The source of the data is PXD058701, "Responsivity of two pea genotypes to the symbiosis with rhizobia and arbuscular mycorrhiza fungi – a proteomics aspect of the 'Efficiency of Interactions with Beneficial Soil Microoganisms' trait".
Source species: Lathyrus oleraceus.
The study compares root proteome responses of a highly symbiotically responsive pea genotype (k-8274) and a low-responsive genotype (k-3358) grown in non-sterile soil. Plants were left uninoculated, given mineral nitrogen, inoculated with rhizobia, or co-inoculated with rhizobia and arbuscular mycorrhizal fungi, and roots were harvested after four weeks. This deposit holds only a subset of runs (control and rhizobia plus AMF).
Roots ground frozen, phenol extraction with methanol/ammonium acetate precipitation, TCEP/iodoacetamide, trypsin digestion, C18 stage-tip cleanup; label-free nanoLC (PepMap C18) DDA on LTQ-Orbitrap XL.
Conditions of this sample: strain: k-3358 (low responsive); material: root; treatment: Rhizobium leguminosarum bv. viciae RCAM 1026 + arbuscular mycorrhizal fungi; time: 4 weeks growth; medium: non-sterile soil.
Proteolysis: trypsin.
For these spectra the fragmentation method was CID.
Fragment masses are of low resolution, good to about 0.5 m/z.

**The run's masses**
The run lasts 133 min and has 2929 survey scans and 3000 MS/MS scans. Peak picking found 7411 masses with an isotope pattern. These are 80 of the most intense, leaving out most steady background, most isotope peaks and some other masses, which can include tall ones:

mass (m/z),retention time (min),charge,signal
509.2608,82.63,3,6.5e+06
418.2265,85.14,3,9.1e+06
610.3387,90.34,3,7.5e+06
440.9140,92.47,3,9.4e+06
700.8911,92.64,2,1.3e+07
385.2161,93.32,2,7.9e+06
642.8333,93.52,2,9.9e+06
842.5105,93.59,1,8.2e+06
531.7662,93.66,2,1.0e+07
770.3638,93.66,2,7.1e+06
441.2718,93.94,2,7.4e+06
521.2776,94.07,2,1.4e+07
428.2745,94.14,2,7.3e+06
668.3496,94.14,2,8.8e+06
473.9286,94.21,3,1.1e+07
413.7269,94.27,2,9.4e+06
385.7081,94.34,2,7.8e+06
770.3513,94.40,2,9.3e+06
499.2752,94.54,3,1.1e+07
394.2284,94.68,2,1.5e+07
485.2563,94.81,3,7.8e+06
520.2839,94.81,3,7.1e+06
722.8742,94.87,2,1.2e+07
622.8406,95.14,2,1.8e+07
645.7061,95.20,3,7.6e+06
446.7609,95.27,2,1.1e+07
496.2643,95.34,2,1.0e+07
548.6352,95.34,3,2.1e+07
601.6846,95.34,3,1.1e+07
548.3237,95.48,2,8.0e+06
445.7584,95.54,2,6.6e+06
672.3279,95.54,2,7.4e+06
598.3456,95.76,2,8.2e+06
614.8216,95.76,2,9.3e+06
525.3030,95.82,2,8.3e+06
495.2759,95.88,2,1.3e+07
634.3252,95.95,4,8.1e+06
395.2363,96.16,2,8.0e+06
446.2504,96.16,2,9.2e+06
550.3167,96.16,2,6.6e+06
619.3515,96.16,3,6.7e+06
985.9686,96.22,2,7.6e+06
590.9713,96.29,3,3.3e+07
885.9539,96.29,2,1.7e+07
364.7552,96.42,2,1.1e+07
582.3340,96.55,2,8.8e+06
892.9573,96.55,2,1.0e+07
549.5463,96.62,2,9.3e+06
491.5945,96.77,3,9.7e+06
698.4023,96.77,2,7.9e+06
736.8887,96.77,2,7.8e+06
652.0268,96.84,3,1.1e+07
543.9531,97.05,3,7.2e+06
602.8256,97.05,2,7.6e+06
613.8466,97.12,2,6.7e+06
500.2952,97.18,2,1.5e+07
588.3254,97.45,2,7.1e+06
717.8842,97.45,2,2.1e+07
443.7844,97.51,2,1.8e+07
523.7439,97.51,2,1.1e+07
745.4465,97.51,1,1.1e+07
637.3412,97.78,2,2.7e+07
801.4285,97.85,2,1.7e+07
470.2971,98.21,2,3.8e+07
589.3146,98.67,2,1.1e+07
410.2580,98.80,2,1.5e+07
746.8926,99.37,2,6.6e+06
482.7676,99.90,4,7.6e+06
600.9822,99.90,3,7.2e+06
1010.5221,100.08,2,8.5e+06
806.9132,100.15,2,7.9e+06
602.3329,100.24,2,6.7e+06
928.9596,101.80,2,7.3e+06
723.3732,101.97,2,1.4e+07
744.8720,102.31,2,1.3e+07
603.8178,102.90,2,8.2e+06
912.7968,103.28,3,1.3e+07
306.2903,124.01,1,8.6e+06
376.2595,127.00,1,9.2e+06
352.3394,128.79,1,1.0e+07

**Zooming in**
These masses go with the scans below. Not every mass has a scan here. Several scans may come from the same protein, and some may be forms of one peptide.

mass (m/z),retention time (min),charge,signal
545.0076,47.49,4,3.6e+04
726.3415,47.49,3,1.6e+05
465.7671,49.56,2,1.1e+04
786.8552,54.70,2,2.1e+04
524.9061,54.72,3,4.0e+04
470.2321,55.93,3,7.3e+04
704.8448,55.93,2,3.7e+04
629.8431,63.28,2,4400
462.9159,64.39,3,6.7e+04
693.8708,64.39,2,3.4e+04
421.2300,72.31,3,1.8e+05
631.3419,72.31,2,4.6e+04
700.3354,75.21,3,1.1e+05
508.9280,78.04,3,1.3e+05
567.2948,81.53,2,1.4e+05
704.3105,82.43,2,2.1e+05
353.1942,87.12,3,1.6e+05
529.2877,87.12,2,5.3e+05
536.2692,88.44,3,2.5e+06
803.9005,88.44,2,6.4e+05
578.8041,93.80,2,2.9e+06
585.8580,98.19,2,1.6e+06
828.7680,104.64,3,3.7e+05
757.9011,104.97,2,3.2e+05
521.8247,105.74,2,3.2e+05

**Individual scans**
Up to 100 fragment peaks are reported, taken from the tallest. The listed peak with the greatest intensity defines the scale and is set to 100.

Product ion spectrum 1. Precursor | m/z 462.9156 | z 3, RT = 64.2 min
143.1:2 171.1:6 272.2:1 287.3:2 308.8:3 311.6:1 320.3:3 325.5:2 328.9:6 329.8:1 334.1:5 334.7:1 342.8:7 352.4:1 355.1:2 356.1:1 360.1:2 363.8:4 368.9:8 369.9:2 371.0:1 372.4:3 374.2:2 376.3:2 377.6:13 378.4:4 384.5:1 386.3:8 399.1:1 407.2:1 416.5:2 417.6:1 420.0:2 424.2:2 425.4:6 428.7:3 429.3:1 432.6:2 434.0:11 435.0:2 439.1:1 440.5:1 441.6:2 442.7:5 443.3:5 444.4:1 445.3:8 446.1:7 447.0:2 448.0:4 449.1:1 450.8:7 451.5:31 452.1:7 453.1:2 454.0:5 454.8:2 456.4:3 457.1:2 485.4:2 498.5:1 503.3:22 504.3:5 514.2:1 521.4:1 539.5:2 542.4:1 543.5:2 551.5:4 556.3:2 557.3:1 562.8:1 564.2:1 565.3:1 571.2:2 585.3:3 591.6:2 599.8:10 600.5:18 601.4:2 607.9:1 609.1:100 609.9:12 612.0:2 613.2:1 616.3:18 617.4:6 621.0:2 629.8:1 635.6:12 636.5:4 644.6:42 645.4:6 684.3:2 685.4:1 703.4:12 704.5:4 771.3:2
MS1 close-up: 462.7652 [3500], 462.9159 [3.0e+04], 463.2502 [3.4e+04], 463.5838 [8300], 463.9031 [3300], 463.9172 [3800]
Suggested sequence: VADRNQSIEQVK - 99%
Protein: Succinate--CoA ligase [ADP-forming] subunit beta, mitochondrial (KIW84_061735, A0A9D4W4K5)
Peaks accounted for: [(171.1, "b2"), (342.8, "b6 2+"), (377.6, "b7-H2O 2+ or b7-NH3 2+"), (386.3, "b7 2+"), (442.7, "b8 2+"), (503.3, "y4"), (504.3, "y4 isotope"), (551.5, "y9 2+"), (556.3, "b5"), (599.8, "y10-H2O 2+"), (609.1, "y10 2+"), (616.3, "y5"), (617.4, "y5 isotope"), (635.6, "y11-H2O 2+"), (644.6, "y11 2+"), (703.4, "y6"), (704.5, "y6 isotope"), (771.3, "b7")]

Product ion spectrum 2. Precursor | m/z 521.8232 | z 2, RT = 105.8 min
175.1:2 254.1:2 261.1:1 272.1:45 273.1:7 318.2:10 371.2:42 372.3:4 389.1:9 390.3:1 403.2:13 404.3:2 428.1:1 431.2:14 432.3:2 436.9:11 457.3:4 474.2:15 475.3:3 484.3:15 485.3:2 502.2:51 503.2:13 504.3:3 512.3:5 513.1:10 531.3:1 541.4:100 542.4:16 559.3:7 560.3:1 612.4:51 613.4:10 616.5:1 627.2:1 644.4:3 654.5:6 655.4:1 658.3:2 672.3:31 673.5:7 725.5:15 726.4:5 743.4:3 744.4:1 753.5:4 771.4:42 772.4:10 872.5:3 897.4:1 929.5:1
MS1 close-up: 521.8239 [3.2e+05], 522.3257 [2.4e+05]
Suggested sequence: LGFLAGLVPR - 99%
Protein: V-type proton ATPase subunit a (KIW84_074228, A0A9D4VTH7)
Peaks accounted for: [(175.1, "y1"), (254.1, "y2-H2O"), (272.1, "y2"), (318.2, "b3"), (371.2, "y3"), (372.3, "y3 isotope"), (403.2, "a4"), (431.2, "b4"), (432.3, "b4 isotope"), (436.9, "y8 2+"), (474.2, "a5"), (484.3, "y4"), (485.3, "y4 isotope"), (502.2, "b5"), (503.2, "b5 isotope"), (513.1, "parent-H2O 2+"), (541.4, "y5"), (542.4, "y5 isotope"), (559.3, "b6"), (560.3, "b6 isotope"), (612.4, "y6"), (613.4, "y6 isotope"), (644.4, "a7"), (654.5, "b7-H2O"), (672.3, "b7"), (673.5, "b7 isotope"), (725.5, "y7"), (726.4, "y7 isotope"), (753.5, "b8-H2O"), (771.4, "b8"), (772.4, "b8 isotope"), (872.5, "y8")]

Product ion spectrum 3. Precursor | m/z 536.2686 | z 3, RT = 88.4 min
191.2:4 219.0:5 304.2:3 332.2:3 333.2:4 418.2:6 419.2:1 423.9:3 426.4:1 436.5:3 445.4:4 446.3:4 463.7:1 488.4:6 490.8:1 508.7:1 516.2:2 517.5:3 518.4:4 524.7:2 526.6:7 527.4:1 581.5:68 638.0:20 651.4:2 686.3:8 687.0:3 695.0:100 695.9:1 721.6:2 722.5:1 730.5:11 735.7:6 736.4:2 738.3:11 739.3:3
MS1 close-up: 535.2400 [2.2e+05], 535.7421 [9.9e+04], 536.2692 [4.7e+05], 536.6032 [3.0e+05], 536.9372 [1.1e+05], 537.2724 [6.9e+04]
Suggested sequence: FANISVENTEGNRR - 99%
Protein: Fructose-bisphosphate aldolase (KIW84_062169, A0A9D4W6D8)
Peaks accounted for: [(191.2, "a2"), (219.0, "b2"), (333.2, "b3"), (423.9, "y7 2+"), (445.4, "y3"), (446.3, "b4"), (488.4, "y8 2+"), (581.5, "y10 2+"), (638.0, "y11 2+"), (686.3, "y12-NH3 2+ or y12-H2O 2+"), (695.0, "y12 2+"), (730.5, "y13 2+")]

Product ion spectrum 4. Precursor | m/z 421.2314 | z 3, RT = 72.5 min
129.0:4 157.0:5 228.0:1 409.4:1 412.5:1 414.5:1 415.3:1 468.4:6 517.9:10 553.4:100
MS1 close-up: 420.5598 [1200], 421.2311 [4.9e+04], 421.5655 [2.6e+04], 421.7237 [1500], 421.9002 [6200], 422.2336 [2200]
Suggested sequence: GVAVSSVEETRK - 90%
Protein: Succinate--CoA ligase [ADP-forming] subunit beta, mitochondrial (KIW84_061735, A0A9D4W4K5)
Peaks accounted for: [(157.0, "b2"), (228.0, "b3"), (468.4, "y8 2+"), (517.9, "y9 2+"), (553.4, "y10 2+")]

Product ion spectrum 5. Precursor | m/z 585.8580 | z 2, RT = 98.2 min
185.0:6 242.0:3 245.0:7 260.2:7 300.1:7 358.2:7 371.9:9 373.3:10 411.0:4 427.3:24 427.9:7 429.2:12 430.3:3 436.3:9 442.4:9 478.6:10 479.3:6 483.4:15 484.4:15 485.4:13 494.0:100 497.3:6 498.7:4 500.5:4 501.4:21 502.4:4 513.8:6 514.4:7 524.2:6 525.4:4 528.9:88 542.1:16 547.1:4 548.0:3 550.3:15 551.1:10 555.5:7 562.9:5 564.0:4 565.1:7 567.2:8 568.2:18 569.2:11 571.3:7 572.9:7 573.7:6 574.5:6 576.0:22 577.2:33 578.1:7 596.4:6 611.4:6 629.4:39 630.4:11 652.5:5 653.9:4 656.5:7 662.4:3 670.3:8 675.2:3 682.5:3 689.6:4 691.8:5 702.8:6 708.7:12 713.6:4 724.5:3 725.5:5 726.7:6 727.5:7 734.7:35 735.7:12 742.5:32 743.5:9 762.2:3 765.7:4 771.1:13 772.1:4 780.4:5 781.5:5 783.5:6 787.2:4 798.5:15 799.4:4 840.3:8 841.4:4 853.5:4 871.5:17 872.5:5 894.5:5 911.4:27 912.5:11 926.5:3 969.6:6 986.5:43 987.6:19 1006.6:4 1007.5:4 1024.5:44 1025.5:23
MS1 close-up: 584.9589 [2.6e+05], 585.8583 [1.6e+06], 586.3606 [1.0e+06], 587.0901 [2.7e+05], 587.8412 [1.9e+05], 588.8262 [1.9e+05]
Suggested sequence: ALDELKQLIK - 99%
Protein: Patellin-3 (KIW84_074695, A0A9D4VUV5)
Peaks accounted for: [(185.0, "b2"), (260.2, "y2"), (300.1, "b3"), (371.9, "y6 2+"), (373.3, "y3"), (429.2, "b4"), (430.3, "b4 isotope"), (436.3, "y7 2+"), (483.4, "y4-H2O"), (494.0, "y8 2+"), (501.4, "y4"), (502.4, "y4 isotope"), (524.2, "b5-H2O"), (542.1, "b5"), (550.3, "y9 2+"), (577.2, "parent-H2O 2+"), (629.4, "y5"), (630.4, "y5 isotope"), (670.3, "b6"), (725.5, "y6-NH3"), (742.5, "y6"), (743.5, "y6 isotope"), (780.4, "b7-H2O"), (798.5, "b7"), (799.4, "b7 isotope"), (853.5, "y7-H2O"), (871.5, "y7"), (872.5, "y7 isotope"), (894.5, "b8-NH3"), (911.4, "b8"), (912.5, "b8 isotope"), (969.6, "y8-NH3"), (986.5, "y8"), (987.6, "y8 isotope"), (1006.6, "b9-H2O"), (1024.5, "b9"), (1025.5, "b9 isotope")]

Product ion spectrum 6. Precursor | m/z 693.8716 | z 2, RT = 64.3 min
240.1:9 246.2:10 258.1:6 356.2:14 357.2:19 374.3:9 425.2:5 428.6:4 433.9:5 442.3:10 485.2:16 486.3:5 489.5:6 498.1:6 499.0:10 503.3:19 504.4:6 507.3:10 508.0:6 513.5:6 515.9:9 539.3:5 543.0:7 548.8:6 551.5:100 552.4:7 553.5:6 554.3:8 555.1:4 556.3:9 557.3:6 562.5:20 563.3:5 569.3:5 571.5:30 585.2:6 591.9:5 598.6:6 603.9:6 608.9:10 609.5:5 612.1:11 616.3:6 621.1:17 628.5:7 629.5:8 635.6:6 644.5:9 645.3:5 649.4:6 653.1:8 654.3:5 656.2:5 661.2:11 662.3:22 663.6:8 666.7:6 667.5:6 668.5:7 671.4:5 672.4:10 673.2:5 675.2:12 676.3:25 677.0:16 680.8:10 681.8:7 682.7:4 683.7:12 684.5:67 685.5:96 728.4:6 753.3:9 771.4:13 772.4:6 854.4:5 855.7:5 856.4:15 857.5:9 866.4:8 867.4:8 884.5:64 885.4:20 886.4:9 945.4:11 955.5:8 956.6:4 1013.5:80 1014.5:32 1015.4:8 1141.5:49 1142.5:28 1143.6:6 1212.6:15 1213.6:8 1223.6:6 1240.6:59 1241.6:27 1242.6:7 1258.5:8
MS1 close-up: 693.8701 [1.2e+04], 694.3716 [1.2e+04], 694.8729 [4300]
The same neutral mass as scan 1, in a different charge state and at about the same time. Shared peaks include scan 1's b5, b7, y4, y5, y9 2+, y10 2+ and y11 2+.
Suggested sequence: VADRNQSIEQVK - 99%
Protein: Succinate--CoA ligase [ADP-forming] subunit beta, mitochondrial (KIW84_061735, A0A9D4W4K5)
Peaks accounted for: [(246.2, "y2"), (258.1, "a3"), (356.2, "y3-H2O"), (357.2, "y3-NH3"), (374.3, "y3"), (425.2, "b4-NH3"), (442.3, "b4"), (485.2, "y4-H2O"), (503.3, "y4"), (504.4, "y4 isotope"), (507.3, "b9 2+"), (539.3, "b5-NH3"), (551.5, "y9 2+"), (556.3, "b5"), (571.5, "b10 2+"), (608.9, "y10 2+"), (616.3, "y5"), (644.5, "y11 2+"), (753.3, "b7-H2O"), (771.4, "b7"), (772.4, "b7 isotope"), (856.4, "a8"), (866.4, "b8-H2O"), (867.4, "b8-NH3"), (884.5, "b8"), (885.4, "b8 isotope"), (945.4, "y8"), (1013.5, "b9"), (1014.5, "b9 isotope"), (1141.5, "b10"), (1142.5, "b10 isotope"), (1223.6, "b11-NH3"), (1240.6, "b11"), (1241.6, "b11 isotope")]

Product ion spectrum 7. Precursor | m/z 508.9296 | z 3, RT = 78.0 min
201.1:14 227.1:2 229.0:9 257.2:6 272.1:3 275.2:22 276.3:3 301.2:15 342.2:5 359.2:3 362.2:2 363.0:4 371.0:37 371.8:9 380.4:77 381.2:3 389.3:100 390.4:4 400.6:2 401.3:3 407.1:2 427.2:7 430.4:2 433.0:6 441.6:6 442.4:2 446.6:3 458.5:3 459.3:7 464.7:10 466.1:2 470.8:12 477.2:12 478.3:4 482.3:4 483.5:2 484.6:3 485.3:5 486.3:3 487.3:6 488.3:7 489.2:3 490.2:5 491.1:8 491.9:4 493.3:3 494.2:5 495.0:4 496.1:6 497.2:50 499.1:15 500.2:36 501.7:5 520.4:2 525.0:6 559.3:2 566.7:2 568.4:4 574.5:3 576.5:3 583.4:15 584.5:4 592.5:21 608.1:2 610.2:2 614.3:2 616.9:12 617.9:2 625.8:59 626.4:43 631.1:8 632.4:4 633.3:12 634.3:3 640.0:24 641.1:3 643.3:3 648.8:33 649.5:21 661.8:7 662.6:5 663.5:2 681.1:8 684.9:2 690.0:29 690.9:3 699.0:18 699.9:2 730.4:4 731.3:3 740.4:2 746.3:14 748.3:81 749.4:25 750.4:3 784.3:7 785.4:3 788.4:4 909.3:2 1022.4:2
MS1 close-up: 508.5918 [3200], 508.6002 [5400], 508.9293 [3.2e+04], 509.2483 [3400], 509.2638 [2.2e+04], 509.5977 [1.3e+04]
Suggested sequence: DLLYKDYHSDKK - 99%
Protein: Outer plastidial membrane protein porin (POR1, P42054)
Peaks accounted for: [(201.1, "a2"), (229.0, "b2"), (275.2, "y2"), (342.2, "b3"), (380.4, "y6-H2O 2+"), (389.3, "y6 2+"), (470.8, "y11 3+"), (477.2, "y4"), (478.3, "y4 isotope"), (583.4, "y9-H2O 2+"), (592.5, "y9 2+"), (614.3, "y5"), (616.9, "b10-H2O 2+"), (625.8, "b10 2+"), (633.3, "b5"), (634.3, "b5 isotope"), (640.0, "y10-H2O 2+"), (648.8, "y10 2+"), (690.0, "b11 2+"), (748.3, "b6"), (749.4, "b6 isotope")]

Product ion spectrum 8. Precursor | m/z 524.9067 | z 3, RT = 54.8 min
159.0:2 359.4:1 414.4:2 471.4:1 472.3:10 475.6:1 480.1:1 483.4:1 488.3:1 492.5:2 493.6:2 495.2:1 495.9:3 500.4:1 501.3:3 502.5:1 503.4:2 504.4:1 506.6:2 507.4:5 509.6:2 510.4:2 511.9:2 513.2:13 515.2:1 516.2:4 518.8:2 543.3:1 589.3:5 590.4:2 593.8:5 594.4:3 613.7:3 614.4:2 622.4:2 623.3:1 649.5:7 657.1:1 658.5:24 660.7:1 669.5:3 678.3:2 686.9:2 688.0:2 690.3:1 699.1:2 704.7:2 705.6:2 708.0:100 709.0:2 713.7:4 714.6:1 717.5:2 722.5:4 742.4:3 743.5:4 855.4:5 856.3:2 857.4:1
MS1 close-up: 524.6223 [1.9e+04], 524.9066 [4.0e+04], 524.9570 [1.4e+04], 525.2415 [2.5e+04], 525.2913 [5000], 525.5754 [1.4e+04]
Suggested sequence: SAVENSTSDYDKEK - 99%
Protein: Chaperonin CPN60-2, mitochondrial (KIW84_064624, A0A9D5ABC0)
Peaks accounted for: [(159.0, "b2"), (472.3, "y12 3+"), (593.8, "y10 2+"), (658.5, "y11 2+"), (708.0, "y12 2+"), (713.7, "b13 2+"), (743.5, "y13 2+")]

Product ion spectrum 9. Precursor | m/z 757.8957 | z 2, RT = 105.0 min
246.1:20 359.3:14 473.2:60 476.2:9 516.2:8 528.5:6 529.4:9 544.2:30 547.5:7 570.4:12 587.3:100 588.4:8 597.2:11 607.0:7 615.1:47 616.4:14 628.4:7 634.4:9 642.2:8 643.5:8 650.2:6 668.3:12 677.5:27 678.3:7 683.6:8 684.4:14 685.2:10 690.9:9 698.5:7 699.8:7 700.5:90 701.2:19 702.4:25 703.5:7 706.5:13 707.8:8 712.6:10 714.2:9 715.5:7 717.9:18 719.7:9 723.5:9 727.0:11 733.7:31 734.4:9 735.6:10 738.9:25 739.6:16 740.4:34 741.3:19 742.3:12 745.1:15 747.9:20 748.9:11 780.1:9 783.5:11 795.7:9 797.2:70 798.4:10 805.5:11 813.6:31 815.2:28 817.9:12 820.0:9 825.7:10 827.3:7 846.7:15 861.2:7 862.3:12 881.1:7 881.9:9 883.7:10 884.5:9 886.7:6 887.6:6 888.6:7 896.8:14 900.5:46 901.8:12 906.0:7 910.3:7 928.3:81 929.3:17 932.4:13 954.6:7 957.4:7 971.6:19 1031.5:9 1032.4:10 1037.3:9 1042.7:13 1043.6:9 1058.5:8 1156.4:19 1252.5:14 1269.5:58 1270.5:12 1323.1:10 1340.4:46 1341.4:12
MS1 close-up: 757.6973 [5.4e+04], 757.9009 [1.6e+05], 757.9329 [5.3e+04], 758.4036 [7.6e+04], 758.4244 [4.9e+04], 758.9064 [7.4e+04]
Suggested sequence: (+42.01)-GSSQAAASILNNIAR - 90%
Protein: Prohibitin (KIW84_056413, A0A9D4X0K8)
Peaks accounted for: [(246.1, "y2 or a3"), (359.3, "y3"), (473.2, "y4 or b5"), (516.2, "a6"), (544.2, "b6"), (587.3, "y5"), (588.4, "y5 isotope"), (597.2, "b7-H2O"), (615.1, "b7"), (700.5, "y6"), (702.4, "b8"), (703.5, "b8 isotope"), (813.6, "y7"), (815.2, "b9"), (900.5, "y8"), (910.3, "b10-H2O"), (928.3, "b10"), (929.3, "b10 isotope"), (954.6, "y9-NH3"), (971.6, "y9"), (1042.7, "y10"), (1043.6, "y10 isotope"), (1156.4, "b12"), (1252.5, "b13-NH3"), (1269.5, "b13"), (1270.5, "b13 isotope"), (1340.4, "b14"), (1341.4, "b14 isotope")]

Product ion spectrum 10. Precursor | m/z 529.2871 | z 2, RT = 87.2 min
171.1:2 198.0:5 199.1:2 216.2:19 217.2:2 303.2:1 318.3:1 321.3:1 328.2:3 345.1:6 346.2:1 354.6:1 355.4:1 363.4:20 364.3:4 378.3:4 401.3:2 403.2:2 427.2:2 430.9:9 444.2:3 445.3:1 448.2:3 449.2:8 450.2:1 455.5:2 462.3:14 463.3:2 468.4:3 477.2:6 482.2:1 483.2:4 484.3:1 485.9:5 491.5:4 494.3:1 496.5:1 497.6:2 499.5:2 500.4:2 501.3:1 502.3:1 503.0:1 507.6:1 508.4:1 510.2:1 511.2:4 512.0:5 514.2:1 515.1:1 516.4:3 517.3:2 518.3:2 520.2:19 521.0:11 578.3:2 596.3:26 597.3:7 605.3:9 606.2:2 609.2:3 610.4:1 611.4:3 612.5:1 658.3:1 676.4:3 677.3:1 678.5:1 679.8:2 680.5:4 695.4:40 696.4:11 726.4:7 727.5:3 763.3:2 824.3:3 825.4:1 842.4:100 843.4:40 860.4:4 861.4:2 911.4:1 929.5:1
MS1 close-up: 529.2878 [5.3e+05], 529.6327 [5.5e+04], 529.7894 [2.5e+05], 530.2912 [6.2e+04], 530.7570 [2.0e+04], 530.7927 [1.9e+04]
Suggested sequence: SKFVFAGSSK - 99%
Protein: Patellin-3 (KIW84_074695, A0A9D4VUV5)
Peaks accounted for: [(198.0, "b2-H2O"), (216.2, "b2"), (345.1, "b3-H2O"), (363.4, "b3"), (364.3, "b3 isotope"), (378.3, "y4"), (444.2, "b4-H2O"), (449.2, "y5"), (450.2, "y5 isotope"), (462.3, "b4"), (463.3, "b4 isotope"), (485.9, "y9 2+"), (520.2, "parent-H2O 2+"), (596.3, "y6"), (597.3, "y6 isotope"), (609.2, "b5"), (610.4, "b5 isotope"), (680.5, "b6"), (695.4, "y7"), (696.4, "y7 isotope"), (842.4, "y8"), (843.4, "y8 isotope")]

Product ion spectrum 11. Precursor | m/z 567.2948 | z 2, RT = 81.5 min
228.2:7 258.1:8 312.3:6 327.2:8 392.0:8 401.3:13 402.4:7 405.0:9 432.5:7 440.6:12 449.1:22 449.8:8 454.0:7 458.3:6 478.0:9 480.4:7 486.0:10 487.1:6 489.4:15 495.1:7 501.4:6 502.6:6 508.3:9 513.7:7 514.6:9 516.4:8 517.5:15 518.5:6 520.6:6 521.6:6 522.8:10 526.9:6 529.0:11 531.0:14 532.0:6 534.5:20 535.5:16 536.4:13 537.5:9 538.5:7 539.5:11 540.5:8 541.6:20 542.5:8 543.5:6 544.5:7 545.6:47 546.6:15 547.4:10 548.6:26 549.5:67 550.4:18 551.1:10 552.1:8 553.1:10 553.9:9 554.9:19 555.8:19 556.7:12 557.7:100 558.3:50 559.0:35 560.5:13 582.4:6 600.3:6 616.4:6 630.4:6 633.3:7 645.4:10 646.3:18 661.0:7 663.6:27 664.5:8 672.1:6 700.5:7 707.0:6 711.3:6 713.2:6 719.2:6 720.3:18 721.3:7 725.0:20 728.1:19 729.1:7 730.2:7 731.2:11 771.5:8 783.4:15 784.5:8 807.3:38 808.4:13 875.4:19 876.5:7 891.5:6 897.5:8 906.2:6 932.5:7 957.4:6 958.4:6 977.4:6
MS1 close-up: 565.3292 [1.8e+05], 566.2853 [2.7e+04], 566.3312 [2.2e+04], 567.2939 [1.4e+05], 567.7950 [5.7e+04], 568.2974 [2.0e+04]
Suggested sequence: GVAVSSVEETR - 99%
Protein: Succinate--CoA ligase [ADP-forming] subunit beta, mitochondrial (KIW84_061735, A0A9D4W4K5)
Peaks accounted for: [(228.2, "b3"), (327.2, "b4"), (405.0, "y3"), (489.4, "y9 2+"), (501.4, "b6"), (558.3, "parent-H2O 2+"), (582.4, "b7-H2O"), (600.3, "b7"), (633.3, "y5"), (711.3, "b8-H2O"), (720.3, "y6"), (721.3, "y6 isotope"), (807.3, "y7"), (808.4, "y7 isotope"), (977.4, "y9")]

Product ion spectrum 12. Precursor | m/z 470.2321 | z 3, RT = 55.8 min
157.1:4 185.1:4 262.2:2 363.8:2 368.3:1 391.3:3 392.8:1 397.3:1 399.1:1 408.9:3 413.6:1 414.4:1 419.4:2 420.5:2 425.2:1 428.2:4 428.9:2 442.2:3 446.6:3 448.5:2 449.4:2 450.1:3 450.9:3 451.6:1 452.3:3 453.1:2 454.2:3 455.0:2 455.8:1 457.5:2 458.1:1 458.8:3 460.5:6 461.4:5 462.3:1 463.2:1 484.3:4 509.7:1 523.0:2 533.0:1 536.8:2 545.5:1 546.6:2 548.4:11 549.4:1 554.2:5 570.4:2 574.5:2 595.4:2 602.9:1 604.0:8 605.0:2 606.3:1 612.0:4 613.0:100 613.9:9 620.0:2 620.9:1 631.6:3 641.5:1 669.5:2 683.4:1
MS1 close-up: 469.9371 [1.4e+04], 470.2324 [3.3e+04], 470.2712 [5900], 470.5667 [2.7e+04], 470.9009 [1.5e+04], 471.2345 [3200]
Suggested sequence: AIEQQREYESR - 99%
Protein: V-type proton ATPase subunit a (KIW84_074228, A0A9D4VTH7)
Peaks accounted for: [(185.1, "b2"), (262.2, "y2"), (391.3, "y3"), (428.2, "b7 2+"), (442.2, "b4"), (484.3, "y7 2+"), (548.4, "y8 2+"), (554.2, "y4"), (604.0, "y9-H2O 2+"), (613.0, "y9 2+")]

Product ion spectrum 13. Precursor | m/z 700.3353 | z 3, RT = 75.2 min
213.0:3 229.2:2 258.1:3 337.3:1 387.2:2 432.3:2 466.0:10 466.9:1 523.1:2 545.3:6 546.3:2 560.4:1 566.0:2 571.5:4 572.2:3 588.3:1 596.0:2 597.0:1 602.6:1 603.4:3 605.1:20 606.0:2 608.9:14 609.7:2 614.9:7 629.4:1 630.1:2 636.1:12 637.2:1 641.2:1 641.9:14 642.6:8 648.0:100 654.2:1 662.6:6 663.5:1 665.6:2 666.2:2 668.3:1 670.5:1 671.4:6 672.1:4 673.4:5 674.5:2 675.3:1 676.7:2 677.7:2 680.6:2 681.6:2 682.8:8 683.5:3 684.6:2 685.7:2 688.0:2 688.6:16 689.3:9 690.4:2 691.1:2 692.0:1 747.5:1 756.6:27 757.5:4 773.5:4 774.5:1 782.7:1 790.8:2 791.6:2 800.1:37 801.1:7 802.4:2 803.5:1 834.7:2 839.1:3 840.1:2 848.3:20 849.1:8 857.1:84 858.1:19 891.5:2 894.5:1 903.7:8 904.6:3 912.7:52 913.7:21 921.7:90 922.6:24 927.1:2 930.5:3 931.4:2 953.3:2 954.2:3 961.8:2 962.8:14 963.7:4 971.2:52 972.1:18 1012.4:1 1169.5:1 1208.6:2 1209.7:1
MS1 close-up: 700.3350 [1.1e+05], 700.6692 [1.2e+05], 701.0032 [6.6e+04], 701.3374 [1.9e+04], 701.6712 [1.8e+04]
Against scan 8, the neutral mass is about 526.29 Da heavier. Shifted by that mass, divided by the ion's charge: that scan's y10 2+ to 857.1 (y14 2+ here), y11 2+ to 921.7 (y15 2+ here), y12 2+ to 971.2 (y16 2+ here), y12 3+ to 648.0 (y16 3+ here).
Suggested sequence: SAVENSTSDYDKEKLQER - 99%
Protein: Chaperonin CPN60-2, mitochondrial (KIW84_064624, A0A9D5ABC0)
Peaks accounted for: [(258.1, "b3"), (387.2, "b4"), (432.3, "y3"), (466.0, "y7 2+"), (545.3, "y4"), (546.3, "y4 isotope"), (605.1, "y9 2+"), (642.6, "b17 3+"), (648.0, "y16 3+"), (662.6, "y10 2+"), (673.4, "y5"), (674.5, "y5 isotope"), (689.3, "b7"), (690.4, "b7 isotope"), (756.6, "y12 2+"), (800.1, "y13 2+"), (848.3, "y14-H2O 2+ or y14-NH3 2+"), (857.1, "y14 2+"), (891.5, "b9"), (921.7, "y15 2+"), (930.5, "y7"), (931.4, "y7 isotope"), (962.8, "b17 2+ or y16-NH3 2+"), (971.2, "y16 2+"), (1208.6, "y9"), (1209.7, "y9 isotope")]

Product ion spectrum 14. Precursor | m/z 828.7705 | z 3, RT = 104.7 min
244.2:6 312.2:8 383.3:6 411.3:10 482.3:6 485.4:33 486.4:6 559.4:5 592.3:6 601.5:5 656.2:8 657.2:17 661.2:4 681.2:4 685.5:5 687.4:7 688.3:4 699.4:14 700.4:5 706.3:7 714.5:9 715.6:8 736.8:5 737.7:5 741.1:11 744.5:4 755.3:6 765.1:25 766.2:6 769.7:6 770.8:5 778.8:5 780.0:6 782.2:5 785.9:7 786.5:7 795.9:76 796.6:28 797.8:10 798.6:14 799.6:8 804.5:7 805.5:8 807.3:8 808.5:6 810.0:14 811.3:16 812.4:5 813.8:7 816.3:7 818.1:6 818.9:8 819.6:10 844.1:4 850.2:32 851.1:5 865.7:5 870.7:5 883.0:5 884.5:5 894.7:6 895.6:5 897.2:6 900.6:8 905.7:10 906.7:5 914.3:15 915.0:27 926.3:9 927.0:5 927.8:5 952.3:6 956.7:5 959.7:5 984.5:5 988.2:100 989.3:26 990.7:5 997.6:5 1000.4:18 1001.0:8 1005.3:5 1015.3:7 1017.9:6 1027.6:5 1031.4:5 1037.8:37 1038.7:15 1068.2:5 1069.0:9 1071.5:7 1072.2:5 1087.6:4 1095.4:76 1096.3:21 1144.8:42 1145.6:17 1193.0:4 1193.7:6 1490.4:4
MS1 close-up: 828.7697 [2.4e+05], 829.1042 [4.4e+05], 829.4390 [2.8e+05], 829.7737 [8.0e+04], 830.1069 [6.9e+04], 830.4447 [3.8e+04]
Suggested sequence: VPVDVFEGITDEDAAKVVDGLAPK - 99%
Protein: Succinate--CoA ligase [ADP-forming] subunit beta, mitochondrial (KIW84_061735, A0A9D4W4K5)
Peaks accounted for: [(244.2, "y2"), (411.3, "b4"), (485.4, "y5"), (486.4, "y5 isotope"), (657.2, "y13 2+"), (699.4, "y7"), (700.4, "y7 isotope"), (714.5, "y14 2+"), (765.1, "y15 2+"), (786.5, "b7"), (795.9, "y23 3+"), (798.6, "y8"), (799.6, "y8 isotope"), (844.1, "b16 2+"), (850.2, "y17 2+"), (905.7, "y18-H2O 2+"), (914.3, "y18 2+"), (956.7, "b9"), (988.2, "y19 2+"), (997.6, "y10"), (1000.4, "b19 2+"), (1037.8, "y20 2+"), (1095.4, "y21 2+"), (1144.8, "y22 2+")]

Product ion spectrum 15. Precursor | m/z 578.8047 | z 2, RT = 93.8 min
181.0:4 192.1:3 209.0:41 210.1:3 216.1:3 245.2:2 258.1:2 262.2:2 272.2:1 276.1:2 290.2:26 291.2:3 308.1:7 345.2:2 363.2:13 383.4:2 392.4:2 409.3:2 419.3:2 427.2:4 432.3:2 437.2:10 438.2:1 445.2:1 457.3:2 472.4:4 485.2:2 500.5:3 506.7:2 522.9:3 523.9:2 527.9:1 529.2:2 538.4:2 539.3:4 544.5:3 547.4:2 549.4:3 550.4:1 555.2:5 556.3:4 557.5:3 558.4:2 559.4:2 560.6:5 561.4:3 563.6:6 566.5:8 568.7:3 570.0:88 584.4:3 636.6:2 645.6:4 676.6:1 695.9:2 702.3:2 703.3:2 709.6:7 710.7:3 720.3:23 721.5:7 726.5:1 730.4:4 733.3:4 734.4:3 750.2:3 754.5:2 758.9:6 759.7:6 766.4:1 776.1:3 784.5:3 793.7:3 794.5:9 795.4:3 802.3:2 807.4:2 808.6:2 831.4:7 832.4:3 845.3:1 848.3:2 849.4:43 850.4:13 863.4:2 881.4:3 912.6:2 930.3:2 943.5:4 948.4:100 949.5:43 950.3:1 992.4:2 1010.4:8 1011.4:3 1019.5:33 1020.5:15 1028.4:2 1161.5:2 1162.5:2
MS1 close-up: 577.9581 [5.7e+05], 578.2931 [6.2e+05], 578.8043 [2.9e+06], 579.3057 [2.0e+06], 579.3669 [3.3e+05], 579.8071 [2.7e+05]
Suggested sequence: HAVEFPISEK - 99%
Protein: Patellin-3 (KIW84_074695, A0A9D4VUV5)
Peaks accounted for: [(181.0, "a2"), (209.0, "b2"), (258.1, "y2-H2O"), (276.1, "y2"), (290.2, "b3-H2O"), (308.1, "b3"), (363.2, "y3"), (437.2, "b4"), (438.2, "b4 isotope"), (555.2, "y5-H2O"), (570.0, "parent-H2O 2+"), (584.4, "b5"), (702.3, "y6-H2O"), (720.3, "y6"), (721.5, "y6 isotope"), (794.5, "b7"), (795.4, "b7 isotope"), (831.4, "y7-H2O"), (849.4, "y7"), (850.4, "y7 isotope"), (863.4, "b8-H2O"), (881.4, "b8"), (948.4, "y8"), (949.5, "y8 isotope"), (992.4, "b9-H2O"), (1010.4, "b9"), (1011.4, "b9 isotope"), (1019.5, "y9"), (1020.5, "y9 isotope")]

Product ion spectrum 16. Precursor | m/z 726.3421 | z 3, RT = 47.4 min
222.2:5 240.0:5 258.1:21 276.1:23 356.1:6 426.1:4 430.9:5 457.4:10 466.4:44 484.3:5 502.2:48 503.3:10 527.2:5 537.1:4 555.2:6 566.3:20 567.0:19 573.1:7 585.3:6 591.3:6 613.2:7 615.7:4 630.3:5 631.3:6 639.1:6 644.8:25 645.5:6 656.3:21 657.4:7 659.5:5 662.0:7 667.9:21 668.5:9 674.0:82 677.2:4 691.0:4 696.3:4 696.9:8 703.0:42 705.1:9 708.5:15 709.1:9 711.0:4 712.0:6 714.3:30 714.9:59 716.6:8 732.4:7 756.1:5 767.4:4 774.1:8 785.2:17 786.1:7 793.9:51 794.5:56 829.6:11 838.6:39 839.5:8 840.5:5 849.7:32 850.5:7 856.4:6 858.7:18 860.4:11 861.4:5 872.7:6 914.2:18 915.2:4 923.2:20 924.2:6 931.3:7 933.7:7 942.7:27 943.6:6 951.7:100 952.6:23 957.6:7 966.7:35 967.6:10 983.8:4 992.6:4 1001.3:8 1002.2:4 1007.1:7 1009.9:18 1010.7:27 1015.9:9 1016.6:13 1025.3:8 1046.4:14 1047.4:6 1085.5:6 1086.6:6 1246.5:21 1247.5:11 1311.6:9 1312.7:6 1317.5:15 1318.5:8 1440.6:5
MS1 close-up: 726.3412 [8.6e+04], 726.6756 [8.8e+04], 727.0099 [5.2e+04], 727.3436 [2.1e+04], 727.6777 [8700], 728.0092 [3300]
Suggested sequence: ASSSEEPKTEAEAKTEPEEK - 99%
Protein: Patellin-3 (KIW84_074695, A0A9D4VUV5)
Peaks accounted for: [(258.1, "y2-H2O"), (276.1, "y2"), (466.4, "y8 2+"), (502.2, "y4"), (503.3, "y4 isotope"), (566.3, "y10 2+"), (591.3, "b6"), (613.2, "y5-H2O"), (631.3, "y5"), (644.8, "y17 3+"), (674.0, "y18 3+"), (703.0, "y19 3+"), (714.3, "y6-H2O or b14-H2O 2+"), (732.4, "y6"), (793.9, "y14 2+"), (829.6, "b16-H2O 2+"), (838.6, "b16 2+"), (858.7, "y15 2+"), (860.4, "y7"), (861.4, "y7 isotope"), (923.2, "y16 2+"), (931.3, "y8"), (942.7, "b18-H2O 2+"), (951.7, "b18 2+"), (966.7, "y17 2+"), (1009.9, "y18 2+"), (1015.9, "b19 2+"), (1046.4, "b10"), (1047.4, "b10 isotope"), (1246.5, "b12"), (1247.5, "b12 isotope"), (1317.5, "b13"), (1318.5, "b13 isotope")]

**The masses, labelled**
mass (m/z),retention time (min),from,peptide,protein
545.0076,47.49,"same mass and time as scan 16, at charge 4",ASSSEEPKTEAEAKTEPEEK,Patellin-3 (A0A9D4VUV5)
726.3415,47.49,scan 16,ASSSEEPKTEAEAKTEPEEK,Patellin-3 (A0A9D4VUV5)
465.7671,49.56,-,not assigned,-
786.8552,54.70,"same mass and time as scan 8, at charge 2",SAVENSTSDYDKEK,"Chaperonin CPN60-2, mitochondrial (A0A9D5ABC0)"
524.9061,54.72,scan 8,SAVENSTSDYDKEK,"Chaperonin CPN60-2, mitochondrial (A0A9D5ABC0)"
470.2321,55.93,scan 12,AIEQQREYESR,V-type proton ATPase subunit a (A0A9D4VTH7)
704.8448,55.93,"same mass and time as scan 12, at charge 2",AIEQQREYESR,V-type proton ATPase subunit a (A0A9D4VTH7)
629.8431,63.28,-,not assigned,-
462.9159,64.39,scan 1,VADRNQSIEQVK,"Succinate--CoA ligase [ADP-forming] subunit beta, mitochondrial (A0A9D4W4K5)"
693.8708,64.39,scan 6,VADRNQSIEQVK,"Succinate--CoA ligase [ADP-forming] subunit beta, mitochondrial (A0A9D4W4K5)"
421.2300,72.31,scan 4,GVAVSSVEETRK,"Succinate--CoA ligase [ADP-forming] subunit beta, mitochondrial (A0A9D4W4K5)"
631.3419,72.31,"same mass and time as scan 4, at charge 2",GVAVSSVEETRK,"Succinate--CoA ligase [ADP-forming] subunit beta, mitochondrial (A0A9D4W4K5)"
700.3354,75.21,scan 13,SAVENSTSDYDKEKLQER,"Chaperonin CPN60-2, mitochondrial (A0A9D5ABC0)"
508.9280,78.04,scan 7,DLLYKDYHSDKK,POR1
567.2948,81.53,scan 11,GVAVSSVEETR,"Succinate--CoA ligase [ADP-forming] subunit beta, mitochondrial (A0A9D4W4K5)"
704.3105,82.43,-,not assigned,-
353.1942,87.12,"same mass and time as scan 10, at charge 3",SKFVFAGSSK,Patellin-3 (A0A9D4VUV5)
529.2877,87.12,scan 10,SKFVFAGSSK,Patellin-3 (A0A9D4VUV5)
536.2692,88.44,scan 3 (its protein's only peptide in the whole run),FANISVENTEGNRR,Fructose-bisphosphate aldolase (A0A9D4W6D8) (rests on one peptide)
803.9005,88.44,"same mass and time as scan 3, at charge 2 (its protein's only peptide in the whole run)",FANISVENTEGNRR,Fructose-bisphosphate aldolase (A0A9D4W6D8) (rests on one peptide)
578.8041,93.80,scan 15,HAVEFPISEK,Patellin-3 (A0A9D4VUV5)
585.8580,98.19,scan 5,ALDELKQLIK,Patellin-3 (A0A9D4VUV5)
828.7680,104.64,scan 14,VPVDVFEGITDEDAAKVVDGLAPK,"Succinate--CoA ligase [ADP-forming] subunit beta, mitochondrial (A0A9D4W4K5)"
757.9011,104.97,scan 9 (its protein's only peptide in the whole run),(+42.01)-GSSQAAASILNNIAR,Prohibitin (A0A9D4X0K8) (rests on one peptide)
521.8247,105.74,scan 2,LGFLAGLVPR,V-type proton ATPase subunit a (A0A9D4VTH7)

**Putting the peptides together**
- Scans 1, 4, 6, 11 and 14: 4 peptides of Succinate--CoA ligase [ADP-forming] subunit beta, mitochondrial (KIW84_061735, A0A9D4W4K5). These scans cover residues 49-60 and 182-217 of its 421 residues.
- Scans 2 and 12: 2 peptides of V-type proton ATPase subunit a (KIW84_074228, A0A9D4VTH7). These scans cover residues 153-163 and 190-199 of its 821 residues.
- Scans 5, 10, 15 and 16: 4 peptides of Patellin-3 (KIW84_074695, A0A9D4VUV5). These scans cover residues 107-116, 183-202, 459-468 and 514-523 of its 606 residues.
- Scans 8 and 13: 2 peptides of Chaperonin CPN60-2, mitochondrial (KIW84_064624, A0A9D5ABC0). These scans cover residues 382-399 of its 579 residues.